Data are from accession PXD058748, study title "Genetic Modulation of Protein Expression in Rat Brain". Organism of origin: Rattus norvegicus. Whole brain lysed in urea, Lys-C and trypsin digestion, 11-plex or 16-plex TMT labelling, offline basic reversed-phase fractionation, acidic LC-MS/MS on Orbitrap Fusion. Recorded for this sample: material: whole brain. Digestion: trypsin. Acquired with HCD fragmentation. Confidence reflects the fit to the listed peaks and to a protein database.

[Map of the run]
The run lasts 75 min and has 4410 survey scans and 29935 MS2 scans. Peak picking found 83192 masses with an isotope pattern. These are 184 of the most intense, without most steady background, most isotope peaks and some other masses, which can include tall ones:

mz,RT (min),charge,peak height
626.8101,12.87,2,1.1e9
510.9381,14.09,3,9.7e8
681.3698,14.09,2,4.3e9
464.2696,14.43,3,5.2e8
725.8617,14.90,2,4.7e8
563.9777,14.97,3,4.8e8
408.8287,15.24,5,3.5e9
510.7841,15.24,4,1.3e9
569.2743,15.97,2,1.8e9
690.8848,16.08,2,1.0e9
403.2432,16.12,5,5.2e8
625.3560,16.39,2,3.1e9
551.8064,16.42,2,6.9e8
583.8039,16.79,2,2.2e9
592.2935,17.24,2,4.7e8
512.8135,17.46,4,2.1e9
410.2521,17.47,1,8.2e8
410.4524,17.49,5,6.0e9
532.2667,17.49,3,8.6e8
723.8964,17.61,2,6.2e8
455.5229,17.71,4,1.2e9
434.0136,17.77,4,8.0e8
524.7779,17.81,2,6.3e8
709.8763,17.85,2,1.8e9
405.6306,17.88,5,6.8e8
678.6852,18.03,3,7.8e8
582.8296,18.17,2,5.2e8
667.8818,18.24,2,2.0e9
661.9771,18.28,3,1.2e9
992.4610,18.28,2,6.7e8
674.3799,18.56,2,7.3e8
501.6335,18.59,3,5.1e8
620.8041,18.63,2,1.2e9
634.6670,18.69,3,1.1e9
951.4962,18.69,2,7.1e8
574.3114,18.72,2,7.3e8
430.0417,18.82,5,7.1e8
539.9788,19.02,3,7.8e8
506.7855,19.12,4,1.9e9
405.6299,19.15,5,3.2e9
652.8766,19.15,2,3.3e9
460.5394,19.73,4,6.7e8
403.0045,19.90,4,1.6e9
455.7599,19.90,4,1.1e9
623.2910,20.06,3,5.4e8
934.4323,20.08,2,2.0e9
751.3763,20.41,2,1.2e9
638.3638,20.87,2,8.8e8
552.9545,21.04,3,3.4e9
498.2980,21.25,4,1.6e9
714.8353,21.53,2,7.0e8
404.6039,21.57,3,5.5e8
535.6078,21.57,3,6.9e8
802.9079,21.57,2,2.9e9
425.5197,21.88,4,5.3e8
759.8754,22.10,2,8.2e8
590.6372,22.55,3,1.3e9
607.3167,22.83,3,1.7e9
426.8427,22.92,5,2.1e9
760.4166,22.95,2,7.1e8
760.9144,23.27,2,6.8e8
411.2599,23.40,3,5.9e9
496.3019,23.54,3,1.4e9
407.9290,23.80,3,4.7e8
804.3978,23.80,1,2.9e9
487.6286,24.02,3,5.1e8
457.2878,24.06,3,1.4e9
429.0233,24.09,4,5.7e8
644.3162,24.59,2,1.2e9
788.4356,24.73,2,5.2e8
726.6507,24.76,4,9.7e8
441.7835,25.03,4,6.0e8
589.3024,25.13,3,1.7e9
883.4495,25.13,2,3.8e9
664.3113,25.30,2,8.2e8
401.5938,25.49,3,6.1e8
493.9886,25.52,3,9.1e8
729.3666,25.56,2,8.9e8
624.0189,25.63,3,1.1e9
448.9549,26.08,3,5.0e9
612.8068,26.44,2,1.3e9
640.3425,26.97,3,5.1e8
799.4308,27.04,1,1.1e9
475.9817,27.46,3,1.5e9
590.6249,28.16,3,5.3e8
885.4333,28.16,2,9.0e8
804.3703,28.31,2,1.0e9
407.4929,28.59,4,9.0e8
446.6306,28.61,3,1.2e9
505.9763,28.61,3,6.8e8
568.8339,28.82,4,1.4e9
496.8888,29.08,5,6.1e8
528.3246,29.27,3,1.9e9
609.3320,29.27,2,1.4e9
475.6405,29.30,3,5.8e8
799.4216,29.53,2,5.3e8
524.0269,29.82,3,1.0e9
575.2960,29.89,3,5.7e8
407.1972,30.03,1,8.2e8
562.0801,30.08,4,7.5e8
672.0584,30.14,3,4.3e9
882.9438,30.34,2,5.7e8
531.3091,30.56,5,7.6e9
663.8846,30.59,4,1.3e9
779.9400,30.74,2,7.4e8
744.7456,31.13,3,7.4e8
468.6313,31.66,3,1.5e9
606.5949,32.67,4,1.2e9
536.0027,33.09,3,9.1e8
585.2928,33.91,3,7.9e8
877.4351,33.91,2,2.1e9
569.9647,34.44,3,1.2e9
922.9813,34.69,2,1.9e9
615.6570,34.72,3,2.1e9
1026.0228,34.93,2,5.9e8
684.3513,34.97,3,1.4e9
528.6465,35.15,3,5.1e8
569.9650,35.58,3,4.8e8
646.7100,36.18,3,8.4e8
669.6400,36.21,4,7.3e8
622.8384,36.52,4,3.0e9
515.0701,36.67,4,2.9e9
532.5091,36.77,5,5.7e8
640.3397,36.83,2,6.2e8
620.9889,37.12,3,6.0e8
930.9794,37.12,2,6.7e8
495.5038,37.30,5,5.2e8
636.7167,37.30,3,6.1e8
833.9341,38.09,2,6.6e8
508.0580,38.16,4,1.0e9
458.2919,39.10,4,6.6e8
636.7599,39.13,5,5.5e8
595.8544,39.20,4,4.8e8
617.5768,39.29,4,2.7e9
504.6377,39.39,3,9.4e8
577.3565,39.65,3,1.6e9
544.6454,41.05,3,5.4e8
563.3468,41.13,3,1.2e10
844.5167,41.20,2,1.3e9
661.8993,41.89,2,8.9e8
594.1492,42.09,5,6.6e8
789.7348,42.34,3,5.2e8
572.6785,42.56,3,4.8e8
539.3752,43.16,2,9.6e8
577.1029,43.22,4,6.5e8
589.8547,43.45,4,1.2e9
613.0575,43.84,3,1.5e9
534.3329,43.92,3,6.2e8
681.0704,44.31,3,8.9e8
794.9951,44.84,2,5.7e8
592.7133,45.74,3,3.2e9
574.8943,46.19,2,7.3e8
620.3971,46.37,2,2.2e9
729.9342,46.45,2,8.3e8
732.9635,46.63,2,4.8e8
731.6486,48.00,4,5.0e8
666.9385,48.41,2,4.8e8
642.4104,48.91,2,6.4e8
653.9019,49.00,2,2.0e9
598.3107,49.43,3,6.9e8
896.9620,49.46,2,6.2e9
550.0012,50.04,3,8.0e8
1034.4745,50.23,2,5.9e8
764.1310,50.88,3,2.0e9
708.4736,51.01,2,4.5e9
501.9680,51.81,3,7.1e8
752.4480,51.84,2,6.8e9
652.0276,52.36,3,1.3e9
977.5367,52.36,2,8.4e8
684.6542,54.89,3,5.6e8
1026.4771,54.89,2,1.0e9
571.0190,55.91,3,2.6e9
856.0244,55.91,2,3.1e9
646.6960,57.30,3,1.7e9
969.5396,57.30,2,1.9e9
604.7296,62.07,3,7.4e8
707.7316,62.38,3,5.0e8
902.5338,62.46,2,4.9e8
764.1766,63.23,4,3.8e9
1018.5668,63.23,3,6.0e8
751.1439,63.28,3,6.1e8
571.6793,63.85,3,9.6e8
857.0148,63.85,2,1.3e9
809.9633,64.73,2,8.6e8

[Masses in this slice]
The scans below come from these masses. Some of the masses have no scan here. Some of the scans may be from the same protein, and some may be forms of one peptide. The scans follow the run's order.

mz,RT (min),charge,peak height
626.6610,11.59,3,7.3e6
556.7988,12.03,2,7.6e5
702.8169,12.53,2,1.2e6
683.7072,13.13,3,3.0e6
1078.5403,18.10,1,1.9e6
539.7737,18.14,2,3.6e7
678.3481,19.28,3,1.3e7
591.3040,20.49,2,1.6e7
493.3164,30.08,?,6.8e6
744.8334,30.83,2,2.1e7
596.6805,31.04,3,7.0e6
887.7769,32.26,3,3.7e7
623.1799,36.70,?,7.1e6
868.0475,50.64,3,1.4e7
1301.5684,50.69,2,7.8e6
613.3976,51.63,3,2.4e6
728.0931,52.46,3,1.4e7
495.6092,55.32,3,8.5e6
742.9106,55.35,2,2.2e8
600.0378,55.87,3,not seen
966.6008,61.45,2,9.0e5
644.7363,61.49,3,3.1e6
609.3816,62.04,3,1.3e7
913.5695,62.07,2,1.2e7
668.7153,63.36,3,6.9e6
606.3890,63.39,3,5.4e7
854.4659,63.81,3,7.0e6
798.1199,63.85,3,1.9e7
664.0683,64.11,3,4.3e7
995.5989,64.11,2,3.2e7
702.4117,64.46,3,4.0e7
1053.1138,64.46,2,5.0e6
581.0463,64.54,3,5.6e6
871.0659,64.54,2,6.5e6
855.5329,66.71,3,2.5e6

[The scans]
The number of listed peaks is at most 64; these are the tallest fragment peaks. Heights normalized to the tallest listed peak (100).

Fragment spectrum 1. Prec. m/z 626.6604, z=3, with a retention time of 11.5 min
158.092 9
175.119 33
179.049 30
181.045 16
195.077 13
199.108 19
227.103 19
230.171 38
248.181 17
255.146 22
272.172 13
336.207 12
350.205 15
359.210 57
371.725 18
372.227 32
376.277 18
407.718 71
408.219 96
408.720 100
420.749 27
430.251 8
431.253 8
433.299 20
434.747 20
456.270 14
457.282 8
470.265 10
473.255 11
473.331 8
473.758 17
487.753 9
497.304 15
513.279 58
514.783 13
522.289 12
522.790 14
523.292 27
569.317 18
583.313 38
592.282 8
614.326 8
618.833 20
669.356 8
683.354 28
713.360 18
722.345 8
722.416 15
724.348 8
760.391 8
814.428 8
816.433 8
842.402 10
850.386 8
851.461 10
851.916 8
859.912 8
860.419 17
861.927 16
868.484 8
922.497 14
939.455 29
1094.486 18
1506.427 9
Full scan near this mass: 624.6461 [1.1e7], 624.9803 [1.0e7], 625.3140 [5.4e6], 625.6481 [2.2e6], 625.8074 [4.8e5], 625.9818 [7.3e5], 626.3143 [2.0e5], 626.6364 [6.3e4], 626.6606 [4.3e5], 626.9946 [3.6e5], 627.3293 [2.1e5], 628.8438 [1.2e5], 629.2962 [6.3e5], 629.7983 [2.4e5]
Explained peaks: 158.09: y1-NH3; 175.12: y1; 230.17: whole tag; 255.15: y2-NH3; 272.17: y2; 434.75: b5(2+); 470.27: b6(2+); 497.30: b2-NH3; 513.28: y5; 583.31: b8(2+); 618.83: b9(2+); 683.35: b10(2+); 713.36: y7; 722.42: b4-NH3; 760.39: b12(2+); 842.40: y8; 851.46: b5-NH3; 868.48: b5; 922.50: b6-NH3; 939.46: y9
Assignment: [+229.1629]-QRPQEAPEAEPGSPR
P(correct): 99%
From: ubiquitinyl hydrolase 1 (Usp35, F1M8S4)

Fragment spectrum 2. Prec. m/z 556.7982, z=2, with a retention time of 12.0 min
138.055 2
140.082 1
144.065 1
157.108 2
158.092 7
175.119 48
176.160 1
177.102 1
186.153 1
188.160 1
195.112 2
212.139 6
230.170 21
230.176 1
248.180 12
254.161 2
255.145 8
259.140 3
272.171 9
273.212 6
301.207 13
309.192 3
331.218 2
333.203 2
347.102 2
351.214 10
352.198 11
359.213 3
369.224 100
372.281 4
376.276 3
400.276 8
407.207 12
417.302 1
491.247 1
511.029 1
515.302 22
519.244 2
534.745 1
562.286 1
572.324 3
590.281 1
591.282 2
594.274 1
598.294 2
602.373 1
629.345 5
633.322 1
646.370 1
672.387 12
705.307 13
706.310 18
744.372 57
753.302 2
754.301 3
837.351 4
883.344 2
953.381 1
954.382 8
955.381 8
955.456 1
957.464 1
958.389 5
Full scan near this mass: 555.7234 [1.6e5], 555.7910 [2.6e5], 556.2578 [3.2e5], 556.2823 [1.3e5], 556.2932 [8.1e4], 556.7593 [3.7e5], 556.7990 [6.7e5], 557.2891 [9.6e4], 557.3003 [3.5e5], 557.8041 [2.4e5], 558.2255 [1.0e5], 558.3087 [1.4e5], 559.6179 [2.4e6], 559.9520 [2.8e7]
Explained peaks: 157.11: y1-H2O; 158.09: y1-NH3; 175.12: y1; 195.11: internal PP; 230.17: whole tag; 254.16: y2-H2O; 255.15: y2-NH3; 272.17: y2; 273.21: a1; 301.21: b1; 351.21: y3-H2O; 352.20: y3-NH3; 369.22: y3; 372.28: a2; 400.28: b2; 515.30: b3; 572.32: b4; 598.29: y6; 629.35: b5; 744.37: b6
Assignment: [+229.1629]-AVDGGDPPR
P(correct): 99%
From: Protocadherin 7 (Pcdh7, A0A8I6AB03)
Probable co-eluting peptide: [+229.1629]-EC[+57.0215]ADMTR/2 at m/z 556.26, with 407.21: y3; 519.24: b2; 590.28: b3; 705.31: b4; 753.30: y6

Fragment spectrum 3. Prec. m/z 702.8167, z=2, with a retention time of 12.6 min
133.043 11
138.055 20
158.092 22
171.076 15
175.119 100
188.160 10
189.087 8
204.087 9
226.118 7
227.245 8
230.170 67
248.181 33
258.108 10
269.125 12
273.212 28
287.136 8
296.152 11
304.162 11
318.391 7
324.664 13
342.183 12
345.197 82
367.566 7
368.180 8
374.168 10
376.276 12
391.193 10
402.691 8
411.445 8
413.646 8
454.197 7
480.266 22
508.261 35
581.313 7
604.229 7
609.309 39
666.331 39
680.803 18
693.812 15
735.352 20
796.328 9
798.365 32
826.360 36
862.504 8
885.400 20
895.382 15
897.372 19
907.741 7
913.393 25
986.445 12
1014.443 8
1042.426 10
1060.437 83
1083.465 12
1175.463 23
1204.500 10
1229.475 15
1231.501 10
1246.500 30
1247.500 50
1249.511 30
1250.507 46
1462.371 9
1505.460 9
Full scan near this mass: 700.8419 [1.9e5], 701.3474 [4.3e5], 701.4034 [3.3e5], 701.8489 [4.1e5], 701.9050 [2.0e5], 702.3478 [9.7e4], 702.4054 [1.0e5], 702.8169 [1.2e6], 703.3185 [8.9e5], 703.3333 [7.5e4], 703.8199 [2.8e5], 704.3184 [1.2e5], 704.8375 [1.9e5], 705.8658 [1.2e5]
Explained peaks: 133.04: immonium C(cam); 158.09: y1-NH3; 171.08: internal ST-H2O; 175.12: y1; 189.09: internal ST; 230.17: whole tag; 287.14: y2-NH3; 304.16: y2; 345.20: b1; 374.17: y3-NH3; 391.19: y3; 480.27: a2; 508.26: b2; 581.31: a3; 609.31: b3; 666.33: b4; 693.81: p-H2O(2+); 796.33: y7; 798.37: a5; 826.36: b5; 885.40: a6; 895.38: b6-H2O; 897.37: y8; 913.39: b6; 986.45: a7; 1014.44: b7; 1042.43: y9-H2O; 1060.44: y9; 1083.47: b8-H2O
Assignment: [+229.1629]-DYTGC[+57.0215]STSER
P(correct): 99%
From: Myelin protein zero-like protein 1 (Mpzl1, Q6AYT8)

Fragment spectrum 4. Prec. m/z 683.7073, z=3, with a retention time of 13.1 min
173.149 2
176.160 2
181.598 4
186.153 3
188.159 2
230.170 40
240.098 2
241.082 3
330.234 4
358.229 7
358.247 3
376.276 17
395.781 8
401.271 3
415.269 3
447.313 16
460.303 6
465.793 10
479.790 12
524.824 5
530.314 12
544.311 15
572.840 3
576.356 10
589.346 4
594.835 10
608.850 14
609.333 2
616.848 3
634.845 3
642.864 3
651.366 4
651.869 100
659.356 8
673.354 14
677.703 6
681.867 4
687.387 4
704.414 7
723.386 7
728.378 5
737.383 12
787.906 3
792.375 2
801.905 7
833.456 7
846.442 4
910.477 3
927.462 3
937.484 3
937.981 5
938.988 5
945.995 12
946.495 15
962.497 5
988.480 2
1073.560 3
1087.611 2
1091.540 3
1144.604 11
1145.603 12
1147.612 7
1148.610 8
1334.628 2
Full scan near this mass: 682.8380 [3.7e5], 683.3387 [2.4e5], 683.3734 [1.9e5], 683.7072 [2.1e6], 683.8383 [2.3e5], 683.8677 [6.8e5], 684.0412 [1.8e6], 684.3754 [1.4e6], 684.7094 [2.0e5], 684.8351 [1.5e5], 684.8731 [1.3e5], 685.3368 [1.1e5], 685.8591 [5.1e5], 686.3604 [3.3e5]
Explained peaks: 230.17: whole tag; 330.23: a1; 358.23: b1; 358.25: b2(2+); 376.28: y1; 415.27: b3(2+); 447.31: y2; 479.79: b4(2+); 544.31: b5(2+); 576.36: y3; 673.35: b7(2+); 677.70: p-H2O(3+); 687.39: y4-NH3; 704.41: y4; 728.38: b8-H2O(2+); 737.38: b8(2+); 801.91: b9(2+); 833.46: y5; 846.44: y10(2+); 962.50: y6; 1087.61: b5; 1091.54: y7; 1334.63: y9
Assignment: [+229.1629]-QK[+229.1629]NEEEEQEAK[+229.1629]
P(correct): 99%
From: Phosphatase and actin regulator 2 (Phactr2, P62025)

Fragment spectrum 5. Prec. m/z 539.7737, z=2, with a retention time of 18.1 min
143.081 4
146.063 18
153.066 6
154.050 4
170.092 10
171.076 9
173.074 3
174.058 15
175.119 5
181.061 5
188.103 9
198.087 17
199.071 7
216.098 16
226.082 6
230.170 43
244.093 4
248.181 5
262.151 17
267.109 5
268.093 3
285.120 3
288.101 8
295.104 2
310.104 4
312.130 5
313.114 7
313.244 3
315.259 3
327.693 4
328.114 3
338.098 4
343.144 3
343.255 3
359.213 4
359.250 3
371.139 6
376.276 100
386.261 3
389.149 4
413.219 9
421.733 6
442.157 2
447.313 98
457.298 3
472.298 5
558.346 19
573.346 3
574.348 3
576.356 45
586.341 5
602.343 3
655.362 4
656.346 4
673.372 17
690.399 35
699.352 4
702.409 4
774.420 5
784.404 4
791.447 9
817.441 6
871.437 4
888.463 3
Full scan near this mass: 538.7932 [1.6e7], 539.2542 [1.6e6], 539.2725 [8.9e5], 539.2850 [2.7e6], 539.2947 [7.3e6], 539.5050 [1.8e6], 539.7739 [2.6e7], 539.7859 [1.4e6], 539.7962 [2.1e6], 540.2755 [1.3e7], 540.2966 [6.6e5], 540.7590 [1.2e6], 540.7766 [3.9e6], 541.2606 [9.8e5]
Explained peaks: 146.06: a1; 174.06: b1; 188.10: internal NT-CO; 198.09: internal NT-H2O; 216.10: internal NT; 226.08: internal NE-H2O; 230.17: whole tag; 244.09: internal NE; 288.10: b2; 359.25: y1-NH3; 371.14: b3-H2O; 376.28: y1; 389.15: b3; 447.31: y2; 558.35: y3-H2O; 576.36: y3; 673.37: y4-NH3; 690.40: y4; 774.42: y5-NH3; 791.45: y5; 888.46: y6-NH3
Assignment: [+42.0106]-MNTNEAK[+229.1629]
P(correct): 99%
From: Adenylate kinase isoenzyme 5 (Ak5, A6HWM1)

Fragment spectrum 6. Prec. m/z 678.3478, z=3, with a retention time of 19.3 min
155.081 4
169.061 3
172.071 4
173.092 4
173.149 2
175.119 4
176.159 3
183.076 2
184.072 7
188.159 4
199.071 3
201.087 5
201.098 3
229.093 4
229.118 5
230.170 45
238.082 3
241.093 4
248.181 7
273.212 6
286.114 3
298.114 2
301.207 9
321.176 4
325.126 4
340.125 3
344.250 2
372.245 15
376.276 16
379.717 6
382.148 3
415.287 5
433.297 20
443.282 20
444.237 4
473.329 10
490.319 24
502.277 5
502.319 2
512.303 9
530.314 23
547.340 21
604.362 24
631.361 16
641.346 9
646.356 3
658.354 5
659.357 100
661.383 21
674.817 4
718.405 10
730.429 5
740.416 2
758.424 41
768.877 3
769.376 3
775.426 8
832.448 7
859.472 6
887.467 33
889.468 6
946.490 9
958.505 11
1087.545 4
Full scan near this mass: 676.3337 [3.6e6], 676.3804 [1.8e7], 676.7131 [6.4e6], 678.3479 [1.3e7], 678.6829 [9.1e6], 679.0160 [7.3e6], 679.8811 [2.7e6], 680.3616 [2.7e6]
Explained peaks: 172.07: internal GGG; 173.09: internal EA-CO; 183.08: internal EA-H2O; 201.09: internal EA; 229.09: internal GGGG; 229.12: internal EV; 230.17: whole tag; 273.21: a1; 301.21: b1; 344.25: a2; 372.25: b2; 376.28: y1; 415.29: a3; 433.30: y2; 443.28: b3; 490.32: y3; 502.32: a4; 512.30: b4-H2O; 530.31: b4; 547.34: y4; 604.36: y5; 631.36: a5; 641.35: b5-H2O; 659.36: b5; 661.38: y6; 718.41: y7; 730.43: a6; 740.42: b6-H2O; 758.42: b6; 775.43: y8; 832.45: y9; 859.47: a7; 887.47: b7; 889.47: y10; 946.49: y11; 958.51: b8; 1087.55: b9
Assignment: [+229.1629]-AAASEVEAEGGGGGGGGGGK[+229.1629]
P(correct): 99%
From: vitamin-K-epoxide reductase (warfarin-sensitive) (Vkorc1l1, A0ABK0LTA0)

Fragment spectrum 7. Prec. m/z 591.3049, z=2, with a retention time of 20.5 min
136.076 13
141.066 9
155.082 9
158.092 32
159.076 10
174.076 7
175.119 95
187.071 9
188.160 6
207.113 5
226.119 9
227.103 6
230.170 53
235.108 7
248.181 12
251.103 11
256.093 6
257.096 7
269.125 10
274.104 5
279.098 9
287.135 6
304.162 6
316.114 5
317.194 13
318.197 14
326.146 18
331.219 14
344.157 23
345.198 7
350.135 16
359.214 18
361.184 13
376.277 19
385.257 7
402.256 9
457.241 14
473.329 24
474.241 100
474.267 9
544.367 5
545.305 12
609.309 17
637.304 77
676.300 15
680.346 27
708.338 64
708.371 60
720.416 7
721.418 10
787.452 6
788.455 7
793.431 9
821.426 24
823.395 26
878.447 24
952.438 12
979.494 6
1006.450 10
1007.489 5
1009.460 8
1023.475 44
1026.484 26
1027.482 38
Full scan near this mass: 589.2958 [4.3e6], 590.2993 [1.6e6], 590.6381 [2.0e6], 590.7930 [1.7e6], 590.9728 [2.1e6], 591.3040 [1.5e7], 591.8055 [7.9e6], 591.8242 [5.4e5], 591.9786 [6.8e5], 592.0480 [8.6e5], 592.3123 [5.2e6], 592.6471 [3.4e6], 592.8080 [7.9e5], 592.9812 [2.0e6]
Explained peaks: 136.08: immonium Y; 158.09: y1-NH3; 159.08: internal GE-CO; 175.12: y1; 187.07: internal GE; 207.11: internal YA-CO; 230.17: whole tag; 235.11: internal YA; 251.10: internal DY-CO; 279.10: internal DY; 287.14: y2-NH3; 304.16: y2; 331.22: a1; 344.16: y3-NH3; 350.14: internal DYA; 359.21: b1; 361.18: y3; 457.24: y4-NH3; 474.24: b2; 474.27: y4; 545.31: y5; 609.31: a3; 637.30: b3; 680.35: a4; 708.34: b4; 708.37: y6; 793.43: a5; 821.43: b5; 823.40: y7; 878.45: b6; 979.49: a7; 1007.49: b7
Assignment: [+229.1629]-EDYALGER
P(correct): 99%
From: RING-type E3 ubiquitin transferase (Rnf126, A0ABZ3NNE8)

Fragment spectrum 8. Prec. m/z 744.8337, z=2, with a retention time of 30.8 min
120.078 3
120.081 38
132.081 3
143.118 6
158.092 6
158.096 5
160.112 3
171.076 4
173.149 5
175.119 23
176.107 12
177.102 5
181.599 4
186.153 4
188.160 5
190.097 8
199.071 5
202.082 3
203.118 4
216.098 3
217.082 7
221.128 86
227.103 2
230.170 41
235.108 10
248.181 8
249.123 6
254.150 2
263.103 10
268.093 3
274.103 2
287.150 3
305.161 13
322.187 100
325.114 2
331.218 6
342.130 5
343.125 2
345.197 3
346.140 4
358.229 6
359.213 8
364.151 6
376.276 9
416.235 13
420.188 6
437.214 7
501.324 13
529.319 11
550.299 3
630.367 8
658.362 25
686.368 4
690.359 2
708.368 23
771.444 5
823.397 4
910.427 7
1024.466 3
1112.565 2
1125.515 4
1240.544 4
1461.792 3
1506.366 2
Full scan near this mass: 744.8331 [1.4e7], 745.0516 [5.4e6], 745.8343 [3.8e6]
Explained peaks: nothing assigned
Assignment: no peptide assigned
Seems to contain ions of: [+229.1629]-EGLELPEDEEEK[+229.1629]K[+229.1629]/3 at m/z 744.75, with 376.28: y1; 416.24: b2; 529.32: b3; 658.36: b4; 771.44: b5; 1112.57: b8; 1461.79: y8

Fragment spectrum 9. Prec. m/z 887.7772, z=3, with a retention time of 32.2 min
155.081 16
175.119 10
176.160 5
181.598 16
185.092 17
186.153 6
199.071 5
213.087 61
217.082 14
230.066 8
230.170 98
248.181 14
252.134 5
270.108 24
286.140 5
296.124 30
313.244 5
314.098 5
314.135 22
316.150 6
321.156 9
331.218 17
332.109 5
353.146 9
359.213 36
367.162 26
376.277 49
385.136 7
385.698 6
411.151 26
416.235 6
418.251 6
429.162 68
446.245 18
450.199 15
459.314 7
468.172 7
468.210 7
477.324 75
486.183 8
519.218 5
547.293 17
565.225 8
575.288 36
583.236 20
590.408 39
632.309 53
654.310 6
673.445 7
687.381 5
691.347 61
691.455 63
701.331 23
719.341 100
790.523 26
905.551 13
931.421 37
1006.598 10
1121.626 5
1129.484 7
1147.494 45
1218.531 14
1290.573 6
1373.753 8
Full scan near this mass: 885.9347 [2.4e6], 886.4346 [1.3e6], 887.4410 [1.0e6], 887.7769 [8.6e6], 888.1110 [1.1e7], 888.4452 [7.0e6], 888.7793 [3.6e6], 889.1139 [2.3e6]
Explained peaks: 155.08: internal PG; 185.09: internal SP; 199.07: internal SE-H2O; 213.09: internal PD; 217.08: internal SE; 230.17: whole tag; 252.13: internal PGP; 270.11: internal GPD; 296.12: internal PDT-H2O; 314.10: internal DTD-H2O; 314.14: internal PDT; 316.15: internal TDV; 331.22: a1; 332.11: internal DTD; 359.21: b1; 367.16: internal PGPD; 376.28: y1; 418.25: a2; 429.16: internal PDTD; 446.25: b2; 459.31: y2-H2O; 468.21: internal PGPDT; 477.32: y2; 547.29: a3; 575.29: b3; 583.24: internal PGPDTD; 590.41: y3; 632.31: b4; 673.45: y4-H2O; 691.35: a5; 691.46: y4; 701.33: b5-H2O; 719.34: b5; 790.52: y5; 905.55: y6; 931.42: b7; 1006.60: y7; 1121.63: y8; 1129.48: b9-H2O; 1147.49: b9; 1218.53: b10
Assignment: [+229.1629]-ESEGSPDTDAAPGPDTDVTLTK[+229.1629]
P(correct): 99%
From: Microtubule-associated protein 4 (Map4, Q5M7W5)

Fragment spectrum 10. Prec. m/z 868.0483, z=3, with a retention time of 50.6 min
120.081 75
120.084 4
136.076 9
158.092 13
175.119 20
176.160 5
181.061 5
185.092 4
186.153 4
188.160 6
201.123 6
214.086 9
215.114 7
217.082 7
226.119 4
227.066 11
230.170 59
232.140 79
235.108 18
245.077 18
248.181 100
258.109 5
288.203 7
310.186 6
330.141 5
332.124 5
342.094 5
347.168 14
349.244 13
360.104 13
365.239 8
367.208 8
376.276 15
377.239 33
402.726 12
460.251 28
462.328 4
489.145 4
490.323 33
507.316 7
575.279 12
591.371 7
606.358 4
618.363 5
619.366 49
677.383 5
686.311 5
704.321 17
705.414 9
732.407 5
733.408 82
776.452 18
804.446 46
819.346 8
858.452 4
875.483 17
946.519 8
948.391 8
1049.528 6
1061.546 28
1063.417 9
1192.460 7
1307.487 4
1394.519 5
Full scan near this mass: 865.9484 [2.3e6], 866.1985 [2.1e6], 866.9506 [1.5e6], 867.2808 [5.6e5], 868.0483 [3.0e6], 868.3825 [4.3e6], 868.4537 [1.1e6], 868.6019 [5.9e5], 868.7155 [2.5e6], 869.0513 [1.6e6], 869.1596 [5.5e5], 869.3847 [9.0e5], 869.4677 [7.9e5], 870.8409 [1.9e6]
Explained peaks: 120.08: immonium F; 158.09: y1-NH3; 175.12: y1; 215.11: y2-NH3; 217.08: internal DE-CO; 227.07: internal DE-H2O; 230.17: whole tag; 232.14: y2; 235.11: internal FS; 245.08: internal DE; 258.11: internal AAD; 330.14: y3-NH3; 342.09: internal DED-H2O; 347.17: y3; 349.24: a1; 360.10: internal DED; 377.24: b1; 460.25: y4; 462.33: a2; 489.15: internal DEDE; 490.32: b2; 575.28: y5; 591.37: a3; 619.37: b3; 686.31: y6-H2O; 704.32: y6; 705.41: a4; 733.41: b4; 776.45: a5; 804.45: b5; 819.35: y7; 858.45: b6-NH3; 875.48: b6; 946.52: b7; 948.39: y8; 1061.55: b8; 1063.42: y9; 1192.46: y10; 1307.49: y11; 1394.52: y12
Assignment: [+229.1629]-FLENAAADFSDEDEDEDIDGR
P(correct): 99%
From: Striatin (Strn, P70483)

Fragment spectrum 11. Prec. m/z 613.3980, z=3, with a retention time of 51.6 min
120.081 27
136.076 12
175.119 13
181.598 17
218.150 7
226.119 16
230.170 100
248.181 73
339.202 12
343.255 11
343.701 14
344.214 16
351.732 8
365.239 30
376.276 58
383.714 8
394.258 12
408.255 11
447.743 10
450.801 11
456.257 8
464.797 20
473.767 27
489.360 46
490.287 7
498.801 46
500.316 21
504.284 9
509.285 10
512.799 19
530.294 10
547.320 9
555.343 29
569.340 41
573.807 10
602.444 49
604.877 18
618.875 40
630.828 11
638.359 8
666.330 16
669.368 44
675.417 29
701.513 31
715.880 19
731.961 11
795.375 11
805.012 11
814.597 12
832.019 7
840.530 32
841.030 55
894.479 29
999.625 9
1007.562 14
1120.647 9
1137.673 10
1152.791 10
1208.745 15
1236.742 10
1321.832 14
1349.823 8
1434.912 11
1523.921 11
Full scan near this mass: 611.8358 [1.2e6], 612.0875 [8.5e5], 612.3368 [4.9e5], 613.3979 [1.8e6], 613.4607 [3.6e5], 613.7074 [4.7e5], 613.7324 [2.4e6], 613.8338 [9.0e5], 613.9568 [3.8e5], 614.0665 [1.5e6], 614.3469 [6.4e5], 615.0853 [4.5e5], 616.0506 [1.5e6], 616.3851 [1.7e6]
Explained peaks: 226.12: internal PQ; 230.17: whole tag; 339.20: internal PQL; 343.70: b3(2+); 344.21: b1; 376.28: y1; 383.71: b4-NH3(2+); 447.74: b5-NH3(2+); 456.26: b5(2+); 489.36: y2; 504.28: b6-NH3(2+); 512.80: b6(2+); 530.29: b2; 569.34: b7(2+); 602.44: y3; 618.88: b8(2+); 669.37: b3-NH3; 675.42: b9(2+); 701.51: y4; 731.96: b10(2+); 814.60: y5; 894.48: b5-NH3; 1007.56: b6-NH3; 1120.65: b7-NH3; 1137.67: b7; 1152.79: y8; 1208.75: a8; 1236.74: b8; 1321.83: a9; 1349.82: b9
Assignment: [+229.1629]-NWRPQLLVLLK[+229.1629]
P(correct): 99%
From: Solute carrier family 12 member 4 (Slc12a4, Q63632)

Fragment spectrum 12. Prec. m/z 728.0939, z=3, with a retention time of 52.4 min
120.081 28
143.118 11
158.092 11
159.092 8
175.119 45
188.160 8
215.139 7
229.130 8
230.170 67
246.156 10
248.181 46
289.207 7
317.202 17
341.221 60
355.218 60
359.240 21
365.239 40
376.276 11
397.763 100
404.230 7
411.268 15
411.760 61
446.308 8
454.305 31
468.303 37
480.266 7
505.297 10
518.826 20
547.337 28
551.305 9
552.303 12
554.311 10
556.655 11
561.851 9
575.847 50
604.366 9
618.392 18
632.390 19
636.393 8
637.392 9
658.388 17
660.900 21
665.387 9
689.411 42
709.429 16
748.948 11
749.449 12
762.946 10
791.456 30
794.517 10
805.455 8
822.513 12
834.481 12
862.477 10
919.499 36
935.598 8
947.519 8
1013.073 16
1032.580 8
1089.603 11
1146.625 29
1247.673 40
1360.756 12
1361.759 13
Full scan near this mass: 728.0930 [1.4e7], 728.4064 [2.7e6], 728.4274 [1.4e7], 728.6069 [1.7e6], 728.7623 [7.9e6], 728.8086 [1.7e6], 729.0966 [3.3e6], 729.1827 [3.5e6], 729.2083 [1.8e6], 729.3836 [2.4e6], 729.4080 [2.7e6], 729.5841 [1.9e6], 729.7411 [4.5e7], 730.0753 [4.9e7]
Explained peaks: nothing assigned
Assignment: unassigned

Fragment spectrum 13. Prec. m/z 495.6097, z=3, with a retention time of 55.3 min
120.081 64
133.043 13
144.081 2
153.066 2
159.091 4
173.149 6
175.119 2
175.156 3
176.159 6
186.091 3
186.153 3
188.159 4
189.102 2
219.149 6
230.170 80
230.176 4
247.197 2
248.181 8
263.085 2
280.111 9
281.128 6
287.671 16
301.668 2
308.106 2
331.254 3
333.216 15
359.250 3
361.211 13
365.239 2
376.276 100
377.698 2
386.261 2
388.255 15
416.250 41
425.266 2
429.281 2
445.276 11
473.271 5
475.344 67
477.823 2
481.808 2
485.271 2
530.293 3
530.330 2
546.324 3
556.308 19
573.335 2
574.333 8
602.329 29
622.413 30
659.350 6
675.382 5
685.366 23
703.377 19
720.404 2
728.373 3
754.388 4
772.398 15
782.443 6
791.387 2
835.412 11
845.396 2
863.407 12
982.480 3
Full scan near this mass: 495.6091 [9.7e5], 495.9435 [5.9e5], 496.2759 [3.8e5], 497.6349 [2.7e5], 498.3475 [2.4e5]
Explained peaks: 120.08: immonium F; 133.04: immonium C(cam); 159.09: immonium W; 230.17: whole tag; 280.11: internal C[+57.0215]F-CO; 308.11: internal C[+57.0215]F; 359.25: y1-NH3; 376.28: y1; 388.26: a1; 416.25: b1; 475.34: y2; 574.33: a2; 602.33: b2; 622.41: y3; 675.38: a3; 685.37: b3-H2O; 703.38: b3; 782.44: y4; 835.41: a4; 845.40: b4-H2O; 863.41: b4
Assignment: [+229.1629]-WWTC[+57.0215]FVK[+229.1629]
P(correct): 99%
From: Actin-related protein 2/3 complex subunit 3 (Arpc3_predicted, A6J198)

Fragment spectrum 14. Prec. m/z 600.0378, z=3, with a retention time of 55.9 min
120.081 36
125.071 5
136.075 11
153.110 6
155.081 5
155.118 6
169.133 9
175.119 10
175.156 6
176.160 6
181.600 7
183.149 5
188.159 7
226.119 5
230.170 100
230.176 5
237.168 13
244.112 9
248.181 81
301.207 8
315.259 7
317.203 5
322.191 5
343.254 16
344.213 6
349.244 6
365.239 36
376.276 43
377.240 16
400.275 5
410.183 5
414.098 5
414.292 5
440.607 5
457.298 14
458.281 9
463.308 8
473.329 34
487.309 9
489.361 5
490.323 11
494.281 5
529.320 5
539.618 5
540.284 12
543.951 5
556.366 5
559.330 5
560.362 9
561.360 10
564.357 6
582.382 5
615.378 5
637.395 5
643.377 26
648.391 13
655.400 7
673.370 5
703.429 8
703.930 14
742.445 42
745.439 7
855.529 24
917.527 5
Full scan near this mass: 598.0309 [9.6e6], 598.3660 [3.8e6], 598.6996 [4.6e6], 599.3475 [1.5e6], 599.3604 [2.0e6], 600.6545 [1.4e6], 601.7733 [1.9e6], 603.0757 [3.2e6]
Explained peaks: 230.17: whole tag; 237.17: y2(2+); 344.21: b1; 376.28: y1; 457.30: b2; 473.33: y2; 560.36: y3; 615.38: a3; 643.38: b3; 742.45: b4; 745.44: y5; 855.53: b5
Assignment: [+229.1629]-NLWVLVVGQSPK[+229.1629]
P(correct): 99%
From: Carboxypeptidase M (Cpm, A6IGT0)

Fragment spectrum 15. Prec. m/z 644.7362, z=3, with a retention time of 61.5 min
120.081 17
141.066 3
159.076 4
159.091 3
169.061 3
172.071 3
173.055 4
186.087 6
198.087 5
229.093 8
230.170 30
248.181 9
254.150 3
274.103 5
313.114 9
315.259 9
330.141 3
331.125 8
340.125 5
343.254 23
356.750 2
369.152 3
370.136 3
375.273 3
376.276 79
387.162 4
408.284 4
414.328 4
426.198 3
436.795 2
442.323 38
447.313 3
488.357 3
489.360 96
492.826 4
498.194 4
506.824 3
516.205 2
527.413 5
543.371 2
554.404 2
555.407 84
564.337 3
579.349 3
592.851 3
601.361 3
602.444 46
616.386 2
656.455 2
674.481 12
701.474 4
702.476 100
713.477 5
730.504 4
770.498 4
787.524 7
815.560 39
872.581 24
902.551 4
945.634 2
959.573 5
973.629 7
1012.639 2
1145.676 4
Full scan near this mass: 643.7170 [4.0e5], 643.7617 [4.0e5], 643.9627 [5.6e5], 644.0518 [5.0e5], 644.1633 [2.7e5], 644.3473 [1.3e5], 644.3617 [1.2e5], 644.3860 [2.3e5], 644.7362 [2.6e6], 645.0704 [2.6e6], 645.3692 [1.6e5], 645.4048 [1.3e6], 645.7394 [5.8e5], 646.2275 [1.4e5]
Explained peaks: 120.08: immonium F; 141.07: internal GT-H2O; 159.08: internal GT; 173.06: internal GD; 186.09: internal GQ; 230.17: whole tag; 274.10: internal TGD; 315.26: a1; 331.13: internal GTGD; 343.25: b1; 376.28: y1; 414.33: a2; 442.32: b2; 489.36: y2; 527.41: a3; 555.41: b3; 602.44: y3; 674.48: a4; 702.48: b4; 713.48: y4-NH3; 730.50: y4; 770.50: y5-NH3; 787.52: y5; 815.56: b5; 872.58: b6; 902.55: y6; 945.63: a7; 959.57: y7; 973.63: b7; 1012.64: b8-H2O; 1145.68: b9
Assignment: [+229.1629]-IVLFLGTGDGQLLK[+229.1629]
P(correct): 99%
From: Plexin C1 (Plxnc1, A0A8I5ZKT8)

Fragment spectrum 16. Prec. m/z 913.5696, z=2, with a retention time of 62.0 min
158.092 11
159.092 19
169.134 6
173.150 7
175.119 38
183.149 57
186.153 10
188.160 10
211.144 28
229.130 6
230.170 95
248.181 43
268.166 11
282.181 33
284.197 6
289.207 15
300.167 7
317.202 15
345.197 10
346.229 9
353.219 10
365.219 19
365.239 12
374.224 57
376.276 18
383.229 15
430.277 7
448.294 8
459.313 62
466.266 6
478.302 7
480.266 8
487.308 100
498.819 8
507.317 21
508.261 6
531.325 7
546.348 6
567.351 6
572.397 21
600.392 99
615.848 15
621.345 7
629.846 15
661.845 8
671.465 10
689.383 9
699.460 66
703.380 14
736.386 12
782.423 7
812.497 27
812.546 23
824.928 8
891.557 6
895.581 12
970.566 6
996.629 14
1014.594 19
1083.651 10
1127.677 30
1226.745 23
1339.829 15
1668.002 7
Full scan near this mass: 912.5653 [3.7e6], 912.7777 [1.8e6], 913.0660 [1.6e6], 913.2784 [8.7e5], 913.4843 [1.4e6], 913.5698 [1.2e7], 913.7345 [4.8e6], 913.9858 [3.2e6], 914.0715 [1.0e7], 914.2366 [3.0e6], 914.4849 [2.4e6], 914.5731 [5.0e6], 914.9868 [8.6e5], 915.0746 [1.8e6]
Explained peaks: 158.09: y1-NH3; 175.12: y1; 183.15: internal PL-CO; 211.14: internal PL; 229.13: y2-NH3; 230.17: whole tag; 282.18: internal PLA; 284.20: internal GLL; 289.21: a1; 300.17: y3-NH3; 317.20: b1; 346.23: a2; 374.22: b2; 383.23: internal TPLA; 430.28: y4; 459.31: a3; 487.31: b3; 531.33: y5; 567.35: internal PLATLA; 572.40: a4; 600.39: b4; 671.47: a5; 699.46: b5; 812.50: y8; 812.55: b6; 895.58: b7-H2O; 996.63: b8-H2O; 1014.59: y10; 1127.68: y11; 1226.75: y12; 1339.83: y13
Assignment: [+229.1629]-SGLLVLTTPLATLAAR
P(correct): 99%
From: Bifunctional coenzyme A synthase (Coasy, Q5XIA5)

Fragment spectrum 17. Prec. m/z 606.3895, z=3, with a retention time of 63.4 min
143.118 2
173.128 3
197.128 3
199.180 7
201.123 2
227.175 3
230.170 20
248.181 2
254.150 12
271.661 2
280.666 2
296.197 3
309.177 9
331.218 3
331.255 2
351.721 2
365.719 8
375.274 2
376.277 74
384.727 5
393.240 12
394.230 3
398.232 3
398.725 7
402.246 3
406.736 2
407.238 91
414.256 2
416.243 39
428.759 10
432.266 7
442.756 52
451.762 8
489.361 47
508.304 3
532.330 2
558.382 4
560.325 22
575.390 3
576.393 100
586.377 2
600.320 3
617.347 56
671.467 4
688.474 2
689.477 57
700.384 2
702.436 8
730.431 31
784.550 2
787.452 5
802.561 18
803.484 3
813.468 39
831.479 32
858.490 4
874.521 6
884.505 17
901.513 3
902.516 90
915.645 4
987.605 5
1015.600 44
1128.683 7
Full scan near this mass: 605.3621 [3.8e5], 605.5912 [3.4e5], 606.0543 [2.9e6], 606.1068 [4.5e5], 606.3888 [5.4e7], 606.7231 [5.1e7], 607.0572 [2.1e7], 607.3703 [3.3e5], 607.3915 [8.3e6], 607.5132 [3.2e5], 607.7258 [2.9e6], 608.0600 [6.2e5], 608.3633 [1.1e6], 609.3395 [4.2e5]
Explained peaks: 173.13: internal LS-CO; 199.18: internal LL-CO; 201.12: internal LS; 227.18: internal LL; 230.17: whole tag; 331.22: b1; 376.28: y1; 414.26: b2-H2O; 432.27: b2; 489.36: y2; 532.33: a3; 558.38: y3-H2O; 560.33: b3; 576.39: y3; 600.32: b4-NH3; 617.35: b4; 671.47: y4-H2O; 689.48: y4; 702.44: a5; 730.43: b5; 784.55: y5-H2O; 802.56: y5; 803.48: a6; 813.47: b6-H2O; 831.48: b6; 874.52: a7; 884.51: b7-H2O; 902.52: b7; 915.65: y6; 987.61: a8; 1015.60: b8; 1128.68: b9
Assignment: [+229.1629]-TTQGLTALLLSLK[+229.1629]
P(correct): 99%
From: Vacuolar protein sorting-associated protein 45 (Vps45, O08700)

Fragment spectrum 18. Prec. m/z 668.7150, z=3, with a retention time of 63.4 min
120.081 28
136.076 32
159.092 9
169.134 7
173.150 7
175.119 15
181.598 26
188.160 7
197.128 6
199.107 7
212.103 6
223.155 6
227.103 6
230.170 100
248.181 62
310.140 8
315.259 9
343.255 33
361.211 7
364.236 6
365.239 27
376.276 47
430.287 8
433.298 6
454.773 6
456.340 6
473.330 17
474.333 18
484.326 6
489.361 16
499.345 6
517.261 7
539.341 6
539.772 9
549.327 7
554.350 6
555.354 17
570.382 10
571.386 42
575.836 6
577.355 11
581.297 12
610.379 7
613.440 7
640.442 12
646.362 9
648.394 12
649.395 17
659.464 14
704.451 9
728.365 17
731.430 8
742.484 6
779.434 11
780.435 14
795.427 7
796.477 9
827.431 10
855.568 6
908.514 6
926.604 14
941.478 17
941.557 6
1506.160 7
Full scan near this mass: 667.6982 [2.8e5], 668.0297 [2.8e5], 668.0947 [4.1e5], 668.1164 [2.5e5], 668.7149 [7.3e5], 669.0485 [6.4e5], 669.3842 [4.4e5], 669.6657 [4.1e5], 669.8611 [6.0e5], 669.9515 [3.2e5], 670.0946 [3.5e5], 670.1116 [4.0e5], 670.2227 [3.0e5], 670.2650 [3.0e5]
Explained peaks: 120.08: immonium F; 136.08: immonium Y; 175.12: y1; 230.17: whole tag; 361.21: b1; 539.77: b7(2+); 581.30: b3; 613.44: y5; 728.37: b4; 742.48: y6; 827.43: b5; 855.57: y7; 926.60: y8; 941.48: b6
Assignment: [+229.1629]-MYGFVNHALELLVIR
P(correct): 99%
From: Guanylate cyclase soluble subunit beta-1 (Gucy1b1, P20595)

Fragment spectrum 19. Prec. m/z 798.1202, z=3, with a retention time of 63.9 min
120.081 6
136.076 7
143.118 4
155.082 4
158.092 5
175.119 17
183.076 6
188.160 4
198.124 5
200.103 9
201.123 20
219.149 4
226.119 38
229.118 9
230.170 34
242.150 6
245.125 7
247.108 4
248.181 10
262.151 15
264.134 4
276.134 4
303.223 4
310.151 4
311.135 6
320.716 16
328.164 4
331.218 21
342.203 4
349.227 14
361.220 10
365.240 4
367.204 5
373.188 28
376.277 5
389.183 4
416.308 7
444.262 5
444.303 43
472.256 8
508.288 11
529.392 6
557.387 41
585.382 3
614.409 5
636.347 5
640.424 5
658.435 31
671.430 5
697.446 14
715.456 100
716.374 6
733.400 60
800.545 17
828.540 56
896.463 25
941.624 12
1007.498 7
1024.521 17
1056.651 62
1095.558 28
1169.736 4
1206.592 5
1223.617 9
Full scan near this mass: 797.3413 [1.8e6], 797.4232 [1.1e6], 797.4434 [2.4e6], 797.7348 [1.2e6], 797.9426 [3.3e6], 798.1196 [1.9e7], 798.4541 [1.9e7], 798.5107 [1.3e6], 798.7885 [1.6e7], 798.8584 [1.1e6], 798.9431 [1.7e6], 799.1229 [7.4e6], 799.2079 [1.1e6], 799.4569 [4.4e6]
Explained peaks: 120.08: immonium F; 136.08: immonium Y; 158.09: y1-NH3; 175.12: y1; 198.12: internal PQ-CO; 200.10: internal QA; 201.12: internal LD-CO; 226.12: internal PQ; 229.12: internal LD; 230.17: whole tag; 242.15: internal LQ; 245.13: y2-NH3; 262.15: y2; 276.13: internal QF; 303.22: a1; 328.16: internal QAQ; 331.22: b1; 342.20: internal LLD; 361.22: y3; 367.20: y6(2+); 373.19: internal PQF; 389.18: internal QYP; 416.31: a2; 444.30: b2; 472.26: internal PQFV; 508.29: y4; 529.39: a3; 557.39: b3; 636.35: y5; 640.42: b4-H2O; 658.44: b4; 697.45: b5-H2O; 715.46: b5; 716.37: y6-NH3; 733.40: y6; 800.55: a6; 828.54: b6; 896.46: y7; 941.62: b7; 1007.50: y8-NH3; 1024.52: y8; 1056.65: b8; 1095.56: y9; 1169.74: b9; 1206.59: y10-NH3; 1223.62: y10
Assignment: [+229.1629]-TLLTGLLDLQAQYPQFVSR
P(correct): 99%
From: 4-aminobutyrate aminotransferase, mitochondrial (Abat, P50554)

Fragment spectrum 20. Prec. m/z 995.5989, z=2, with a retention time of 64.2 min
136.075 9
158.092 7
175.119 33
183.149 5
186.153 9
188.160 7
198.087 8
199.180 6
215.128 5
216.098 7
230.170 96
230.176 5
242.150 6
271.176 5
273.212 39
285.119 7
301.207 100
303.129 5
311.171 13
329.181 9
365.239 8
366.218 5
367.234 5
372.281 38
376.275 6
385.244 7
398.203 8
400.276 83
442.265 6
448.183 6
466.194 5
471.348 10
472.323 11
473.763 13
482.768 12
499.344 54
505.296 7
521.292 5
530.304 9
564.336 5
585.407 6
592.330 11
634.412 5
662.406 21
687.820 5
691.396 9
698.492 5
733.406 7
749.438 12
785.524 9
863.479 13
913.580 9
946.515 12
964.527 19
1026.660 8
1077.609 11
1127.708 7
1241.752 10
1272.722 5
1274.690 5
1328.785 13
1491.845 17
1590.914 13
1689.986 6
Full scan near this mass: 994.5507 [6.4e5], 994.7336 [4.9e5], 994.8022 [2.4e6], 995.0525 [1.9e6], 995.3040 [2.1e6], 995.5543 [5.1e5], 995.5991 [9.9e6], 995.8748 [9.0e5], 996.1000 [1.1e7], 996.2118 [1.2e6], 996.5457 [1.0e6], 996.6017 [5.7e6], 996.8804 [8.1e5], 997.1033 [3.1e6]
Explained peaks: 136.08: immonium Y; 158.09: y1-NH3; 175.12: y1; 198.09: internal NT-H2O; 216.10: internal NT; 230.17: whole tag; 242.15: internal IQ; 271.18: y2-NH3; 273.21: a1; 285.12: internal SNT-H2O; 301.21: b1; 303.13: internal SNT; 311.17: internal NTI-H2O; 329.18: internal NTI; 372.28: a2; 385.24: internal SIIA; 400.28: b2; 442.27: internal IQSI; 466.19: internal YSNT; 471.35: a3; 472.32: y4; 499.34: b3; 585.41: y5; 634.41: a4; 662.41: b4; 698.49: y6; 749.44: b5; 785.52: y7; 863.48: b6; 913.58: y8; 946.52: b7-H2O; 964.53: b7; 1026.66: y9; 1077.61: b8; 1127.71: y10; 1241.75: y11; 1274.69: b10-H2O; 1328.79: y12; 1491.85: y13; 1590.91: y14; 1689.99: y15
Assignment: [+229.1629]-AVVYSNTIQSIIAIIR
P(correct): 99%
From: Guanine nucleotide-binding protein G(i) subunit alpha-1 (Gnai1, P10824)

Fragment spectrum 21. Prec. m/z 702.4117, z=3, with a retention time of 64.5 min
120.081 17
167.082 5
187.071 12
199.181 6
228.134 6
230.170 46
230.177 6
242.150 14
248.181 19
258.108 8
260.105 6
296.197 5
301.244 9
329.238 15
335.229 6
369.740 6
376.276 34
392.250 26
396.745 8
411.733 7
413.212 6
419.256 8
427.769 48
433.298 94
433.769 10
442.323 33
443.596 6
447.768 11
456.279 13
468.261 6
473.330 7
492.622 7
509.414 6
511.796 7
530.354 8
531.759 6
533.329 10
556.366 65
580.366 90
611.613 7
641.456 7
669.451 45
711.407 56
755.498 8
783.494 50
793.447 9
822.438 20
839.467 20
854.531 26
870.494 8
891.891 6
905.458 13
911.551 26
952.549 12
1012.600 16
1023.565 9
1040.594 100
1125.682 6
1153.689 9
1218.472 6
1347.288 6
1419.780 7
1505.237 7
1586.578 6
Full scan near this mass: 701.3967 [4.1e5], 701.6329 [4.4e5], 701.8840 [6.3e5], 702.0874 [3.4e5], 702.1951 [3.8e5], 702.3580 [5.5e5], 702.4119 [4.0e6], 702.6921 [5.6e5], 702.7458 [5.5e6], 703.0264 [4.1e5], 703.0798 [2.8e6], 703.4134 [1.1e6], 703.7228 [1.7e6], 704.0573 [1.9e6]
Explained peaks: 120.08: immonium F; 187.07: internal GE; 228.13: internal LN; 230.17: whole tag; 242.15: internal LQ; 258.11: internal AGE; 260.11: internal QM; 301.24: a1; 329.24: b1; 376.28: y1; 413.21: internal NLNA; 433.30: y2; 442.32: b2; 468.26: y6-NH3(2+); 556.37: b3; 580.37: y3; 641.46: a4; 669.45: b4; 711.41: y4; 755.50: a5; 783.49: b5; 822.44: y5-NH3; 839.47: y5; 854.53: b6; 911.55: b7; 952.55: y6; 1012.60: a8; 1023.57: b8-NH3; 1040.59: b8; 1125.68: a9; 1153.69: b9
Assignment: [+229.1629]-VLNLNAGEILQMFGK[+229.1629]
P(correct): 99%
From: Guanylate cyclase soluble subunit beta-1 (Gucy1b1, P20595)

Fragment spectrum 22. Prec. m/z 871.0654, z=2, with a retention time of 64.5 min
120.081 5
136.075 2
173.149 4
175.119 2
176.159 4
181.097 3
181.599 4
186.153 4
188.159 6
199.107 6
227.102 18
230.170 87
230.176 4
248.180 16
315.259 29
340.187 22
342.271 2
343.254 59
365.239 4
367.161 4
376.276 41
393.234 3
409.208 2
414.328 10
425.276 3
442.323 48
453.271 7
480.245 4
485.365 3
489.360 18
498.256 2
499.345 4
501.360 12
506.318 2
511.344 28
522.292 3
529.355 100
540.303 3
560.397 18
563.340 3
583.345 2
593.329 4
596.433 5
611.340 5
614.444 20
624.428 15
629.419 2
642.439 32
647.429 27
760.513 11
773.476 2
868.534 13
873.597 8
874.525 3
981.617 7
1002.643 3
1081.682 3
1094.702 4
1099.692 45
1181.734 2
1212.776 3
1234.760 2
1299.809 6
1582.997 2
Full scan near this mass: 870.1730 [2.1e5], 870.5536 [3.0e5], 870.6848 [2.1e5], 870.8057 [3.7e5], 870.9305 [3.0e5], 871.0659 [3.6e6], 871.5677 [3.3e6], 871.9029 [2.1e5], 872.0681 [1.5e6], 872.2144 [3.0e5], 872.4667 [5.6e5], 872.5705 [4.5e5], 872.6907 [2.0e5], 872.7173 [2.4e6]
Explained peaks: 199.11: internal PE-CO; 227.10: internal PE; 230.17: whole tag; 315.26: a1; 340.19: internal IPE; 343.25: b1; 376.28: y1; 414.33: a2; 442.32: b2; 453.27: internal IPEL; 489.36: y2; 501.36: a3; 511.34: b3-H2O; 529.36: b3; 540.30: internal PELLS; 560.40: y3; 611.34: internal PELLSA; 614.44: a4; 624.43: b4-H2O; 629.42: y4-H2O; 642.44: b4; 647.43: y4; 760.51: y5; 868.53: b6; 873.60: y6; 981.62: b7; 1002.64: y7; 1081.68: y8-H2O; 1094.70: b8; 1099.69: y8; 1181.73: b9; 1212.78: y9; 1234.76: b10-H2O; 1299.81: y10
Assignment: [+229.1629]-LVSIPELLSAIK[+229.1629]
P(correct): 99%
From: ubiquitinyl hydrolase 1 (Usp24, A0A8I6A2B7)

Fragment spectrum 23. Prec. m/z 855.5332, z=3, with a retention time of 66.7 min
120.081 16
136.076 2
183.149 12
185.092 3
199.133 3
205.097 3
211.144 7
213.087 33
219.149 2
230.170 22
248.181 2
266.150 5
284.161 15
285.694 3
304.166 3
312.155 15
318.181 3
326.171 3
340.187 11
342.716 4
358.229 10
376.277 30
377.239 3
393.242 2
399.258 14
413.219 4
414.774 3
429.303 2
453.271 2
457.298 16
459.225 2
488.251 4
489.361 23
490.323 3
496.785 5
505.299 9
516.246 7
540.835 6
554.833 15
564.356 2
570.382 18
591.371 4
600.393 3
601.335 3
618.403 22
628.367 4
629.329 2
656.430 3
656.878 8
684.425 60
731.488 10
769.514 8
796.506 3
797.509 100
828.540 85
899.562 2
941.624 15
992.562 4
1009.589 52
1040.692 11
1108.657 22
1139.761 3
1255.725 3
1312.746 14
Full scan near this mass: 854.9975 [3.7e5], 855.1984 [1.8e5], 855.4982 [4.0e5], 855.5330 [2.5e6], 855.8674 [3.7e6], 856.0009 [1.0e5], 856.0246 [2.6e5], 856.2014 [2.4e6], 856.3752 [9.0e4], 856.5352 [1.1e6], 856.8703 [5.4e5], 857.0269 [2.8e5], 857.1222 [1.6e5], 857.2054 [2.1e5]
Explained peaks: 120.08: immonium F; 183.15: internal LP-CO; 185.09: internal PD-CO; 205.10: internal FG; 211.14: internal LP; 213.09: internal PD; 230.17: whole tag; 304.17: internal VFG; 312.16: internal PDV; 318.18: internal FGL; 326.17: internal LPD; 340.19: internal PLE; 358.23: b1; 376.28: y1; 414.77: y5(2+); 429.30: a2; 453.27: internal LPLE; 457.30: b2; 459.23: internal PDVF; 489.36: y2; 516.25: internal PDVFG; 570.38: b3; 600.39: y3-H2O; 618.40: y3; 629.33: internal PDVFGL; 656.43: a4; 684.43: b4; 731.49: y4; 769.51: a5; 797.51: b5; 828.54: y5; 941.62: y6; 992.56: b7-NH3; 1009.59: b7; 1040.69: y7; 1108.66: b8; 1139.76: y8; 1255.73: b9; 1312.75: b10
Assignment: [+229.1629]-QVLNLPDVFGLVVLPLELK[+229.1629]
P(correct): 99%
From: F-box only protein 7 (Fbxo7, Q68FS3)

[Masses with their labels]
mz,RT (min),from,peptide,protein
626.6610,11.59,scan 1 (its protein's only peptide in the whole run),[+229.1629]-QRPQEAPEAEPGSPR,Usp35 (rests on one peptide)
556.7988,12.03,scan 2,[+229.1629]-AVDGGDPPR,Pcdh7
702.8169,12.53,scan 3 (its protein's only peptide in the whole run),[+229.1629]-DYTGC[+57.0215]STSER,Mpzl1 (rests on one peptide)
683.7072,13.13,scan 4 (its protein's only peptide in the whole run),[+229.1629]-QK[+229.1629]NEEEEQEAK[+229.1629],Phactr2 (rests on one peptide)
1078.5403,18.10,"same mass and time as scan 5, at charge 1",[+42.0106]-MNTNEAK[+229.1629],Ak5
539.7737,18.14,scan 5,[+42.0106]-MNTNEAK[+229.1629],Ak5
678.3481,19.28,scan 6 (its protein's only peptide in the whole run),[+229.1629]-AAASEVEAEGGGGGGGGGGK[+229.1629],Vkorc1l1 (rests on one peptide)
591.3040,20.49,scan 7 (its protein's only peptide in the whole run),[+229.1629]-EDYALGER,Rnf126 (rests on one peptide)
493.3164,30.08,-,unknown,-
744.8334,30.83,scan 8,unknown,-
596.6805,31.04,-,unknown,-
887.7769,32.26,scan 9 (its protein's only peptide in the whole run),[+229.1629]-ESEGSPDTDAAPGPDTDVTLTK[+229.1629],Map4 (rests on one peptide)
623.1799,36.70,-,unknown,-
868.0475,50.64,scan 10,[+229.1629]-FLENAAADFSDEDEDEDIDGR,Strn
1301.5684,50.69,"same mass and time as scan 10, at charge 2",[+229.1629]-FLENAAADFSDEDEDEDIDGR,Strn
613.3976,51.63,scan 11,[+229.1629]-NWRPQLLVLLK[+229.1629],Slc12a4
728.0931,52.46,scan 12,unknown,-
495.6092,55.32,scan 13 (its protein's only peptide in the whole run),[+229.1629]-WWTC[+57.0215]FVK[+229.1629],Actin-related protein 2/3 complex subunit 3 (A6J198) (rests on one peptide)
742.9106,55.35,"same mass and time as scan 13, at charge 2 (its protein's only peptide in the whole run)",[+229.1629]-WWTC[+57.0215]FVK[+229.1629],Actin-related protein 2/3 complex subunit 3 (A6J198) (rests on one peptide)
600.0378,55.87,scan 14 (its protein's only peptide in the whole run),[+229.1629]-NLWVLVVGQSPK[+229.1629],Cpm (rests on one peptide)
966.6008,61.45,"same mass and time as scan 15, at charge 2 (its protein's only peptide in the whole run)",[+229.1629]-IVLFLGTGDGQLLK[+229.1629],Plxnc1 (rests on one peptide)
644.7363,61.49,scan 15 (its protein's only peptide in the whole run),[+229.1629]-IVLFLGTGDGQLLK[+229.1629],Plxnc1 (rests on one peptide)
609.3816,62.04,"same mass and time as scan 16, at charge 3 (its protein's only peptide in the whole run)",[+229.1629]-SGLLVLTTPLATLAAR,Coasy (rests on one peptide)
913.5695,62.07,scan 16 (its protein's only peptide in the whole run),[+229.1629]-SGLLVLTTPLATLAAR,Coasy (rests on one peptide)
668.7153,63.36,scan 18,[+229.1629]-MYGFVNHALELLVIR,Gucy1b1
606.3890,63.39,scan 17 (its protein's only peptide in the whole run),[+229.1629]-TTQGLTALLLSLK[+229.1629],Vps45 (rests on one peptide)
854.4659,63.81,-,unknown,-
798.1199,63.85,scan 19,[+229.1629]-TLLTGLLDLQAQYPQFVSR,Abat
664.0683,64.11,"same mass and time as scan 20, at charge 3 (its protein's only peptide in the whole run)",[+229.1629]-AVVYSNTIQSIIAIIR,Gnai1 (rests on one peptide)
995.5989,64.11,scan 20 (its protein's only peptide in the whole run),[+229.1629]-AVVYSNTIQSIIAIIR,Gnai1 (rests on one peptide)
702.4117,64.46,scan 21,[+229.1629]-VLNLNAGEILQMFGK[+229.1629],Gucy1b1
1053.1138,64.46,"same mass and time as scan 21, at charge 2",[+229.1629]-VLNLNAGEILQMFGK[+229.1629],Gucy1b1
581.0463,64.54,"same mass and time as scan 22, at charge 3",[+229.1629]-LVSIPELLSAIK[+229.1629],Usp24
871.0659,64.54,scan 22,[+229.1629]-LVSIPELLSAIK[+229.1629],Usp24
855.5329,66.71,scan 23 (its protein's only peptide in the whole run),[+229.1629]-QVLNLPDVFGLVVLPLELK[+229.1629],Fbxo7 (rests on one peptide)

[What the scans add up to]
- Scans 18 and 21: 2 peptides of Guanylate cyclase soluble subunit beta-1 (Gucy1b1, P20595). These scans cover residues 1-15 and 58-72 of its 619 residues.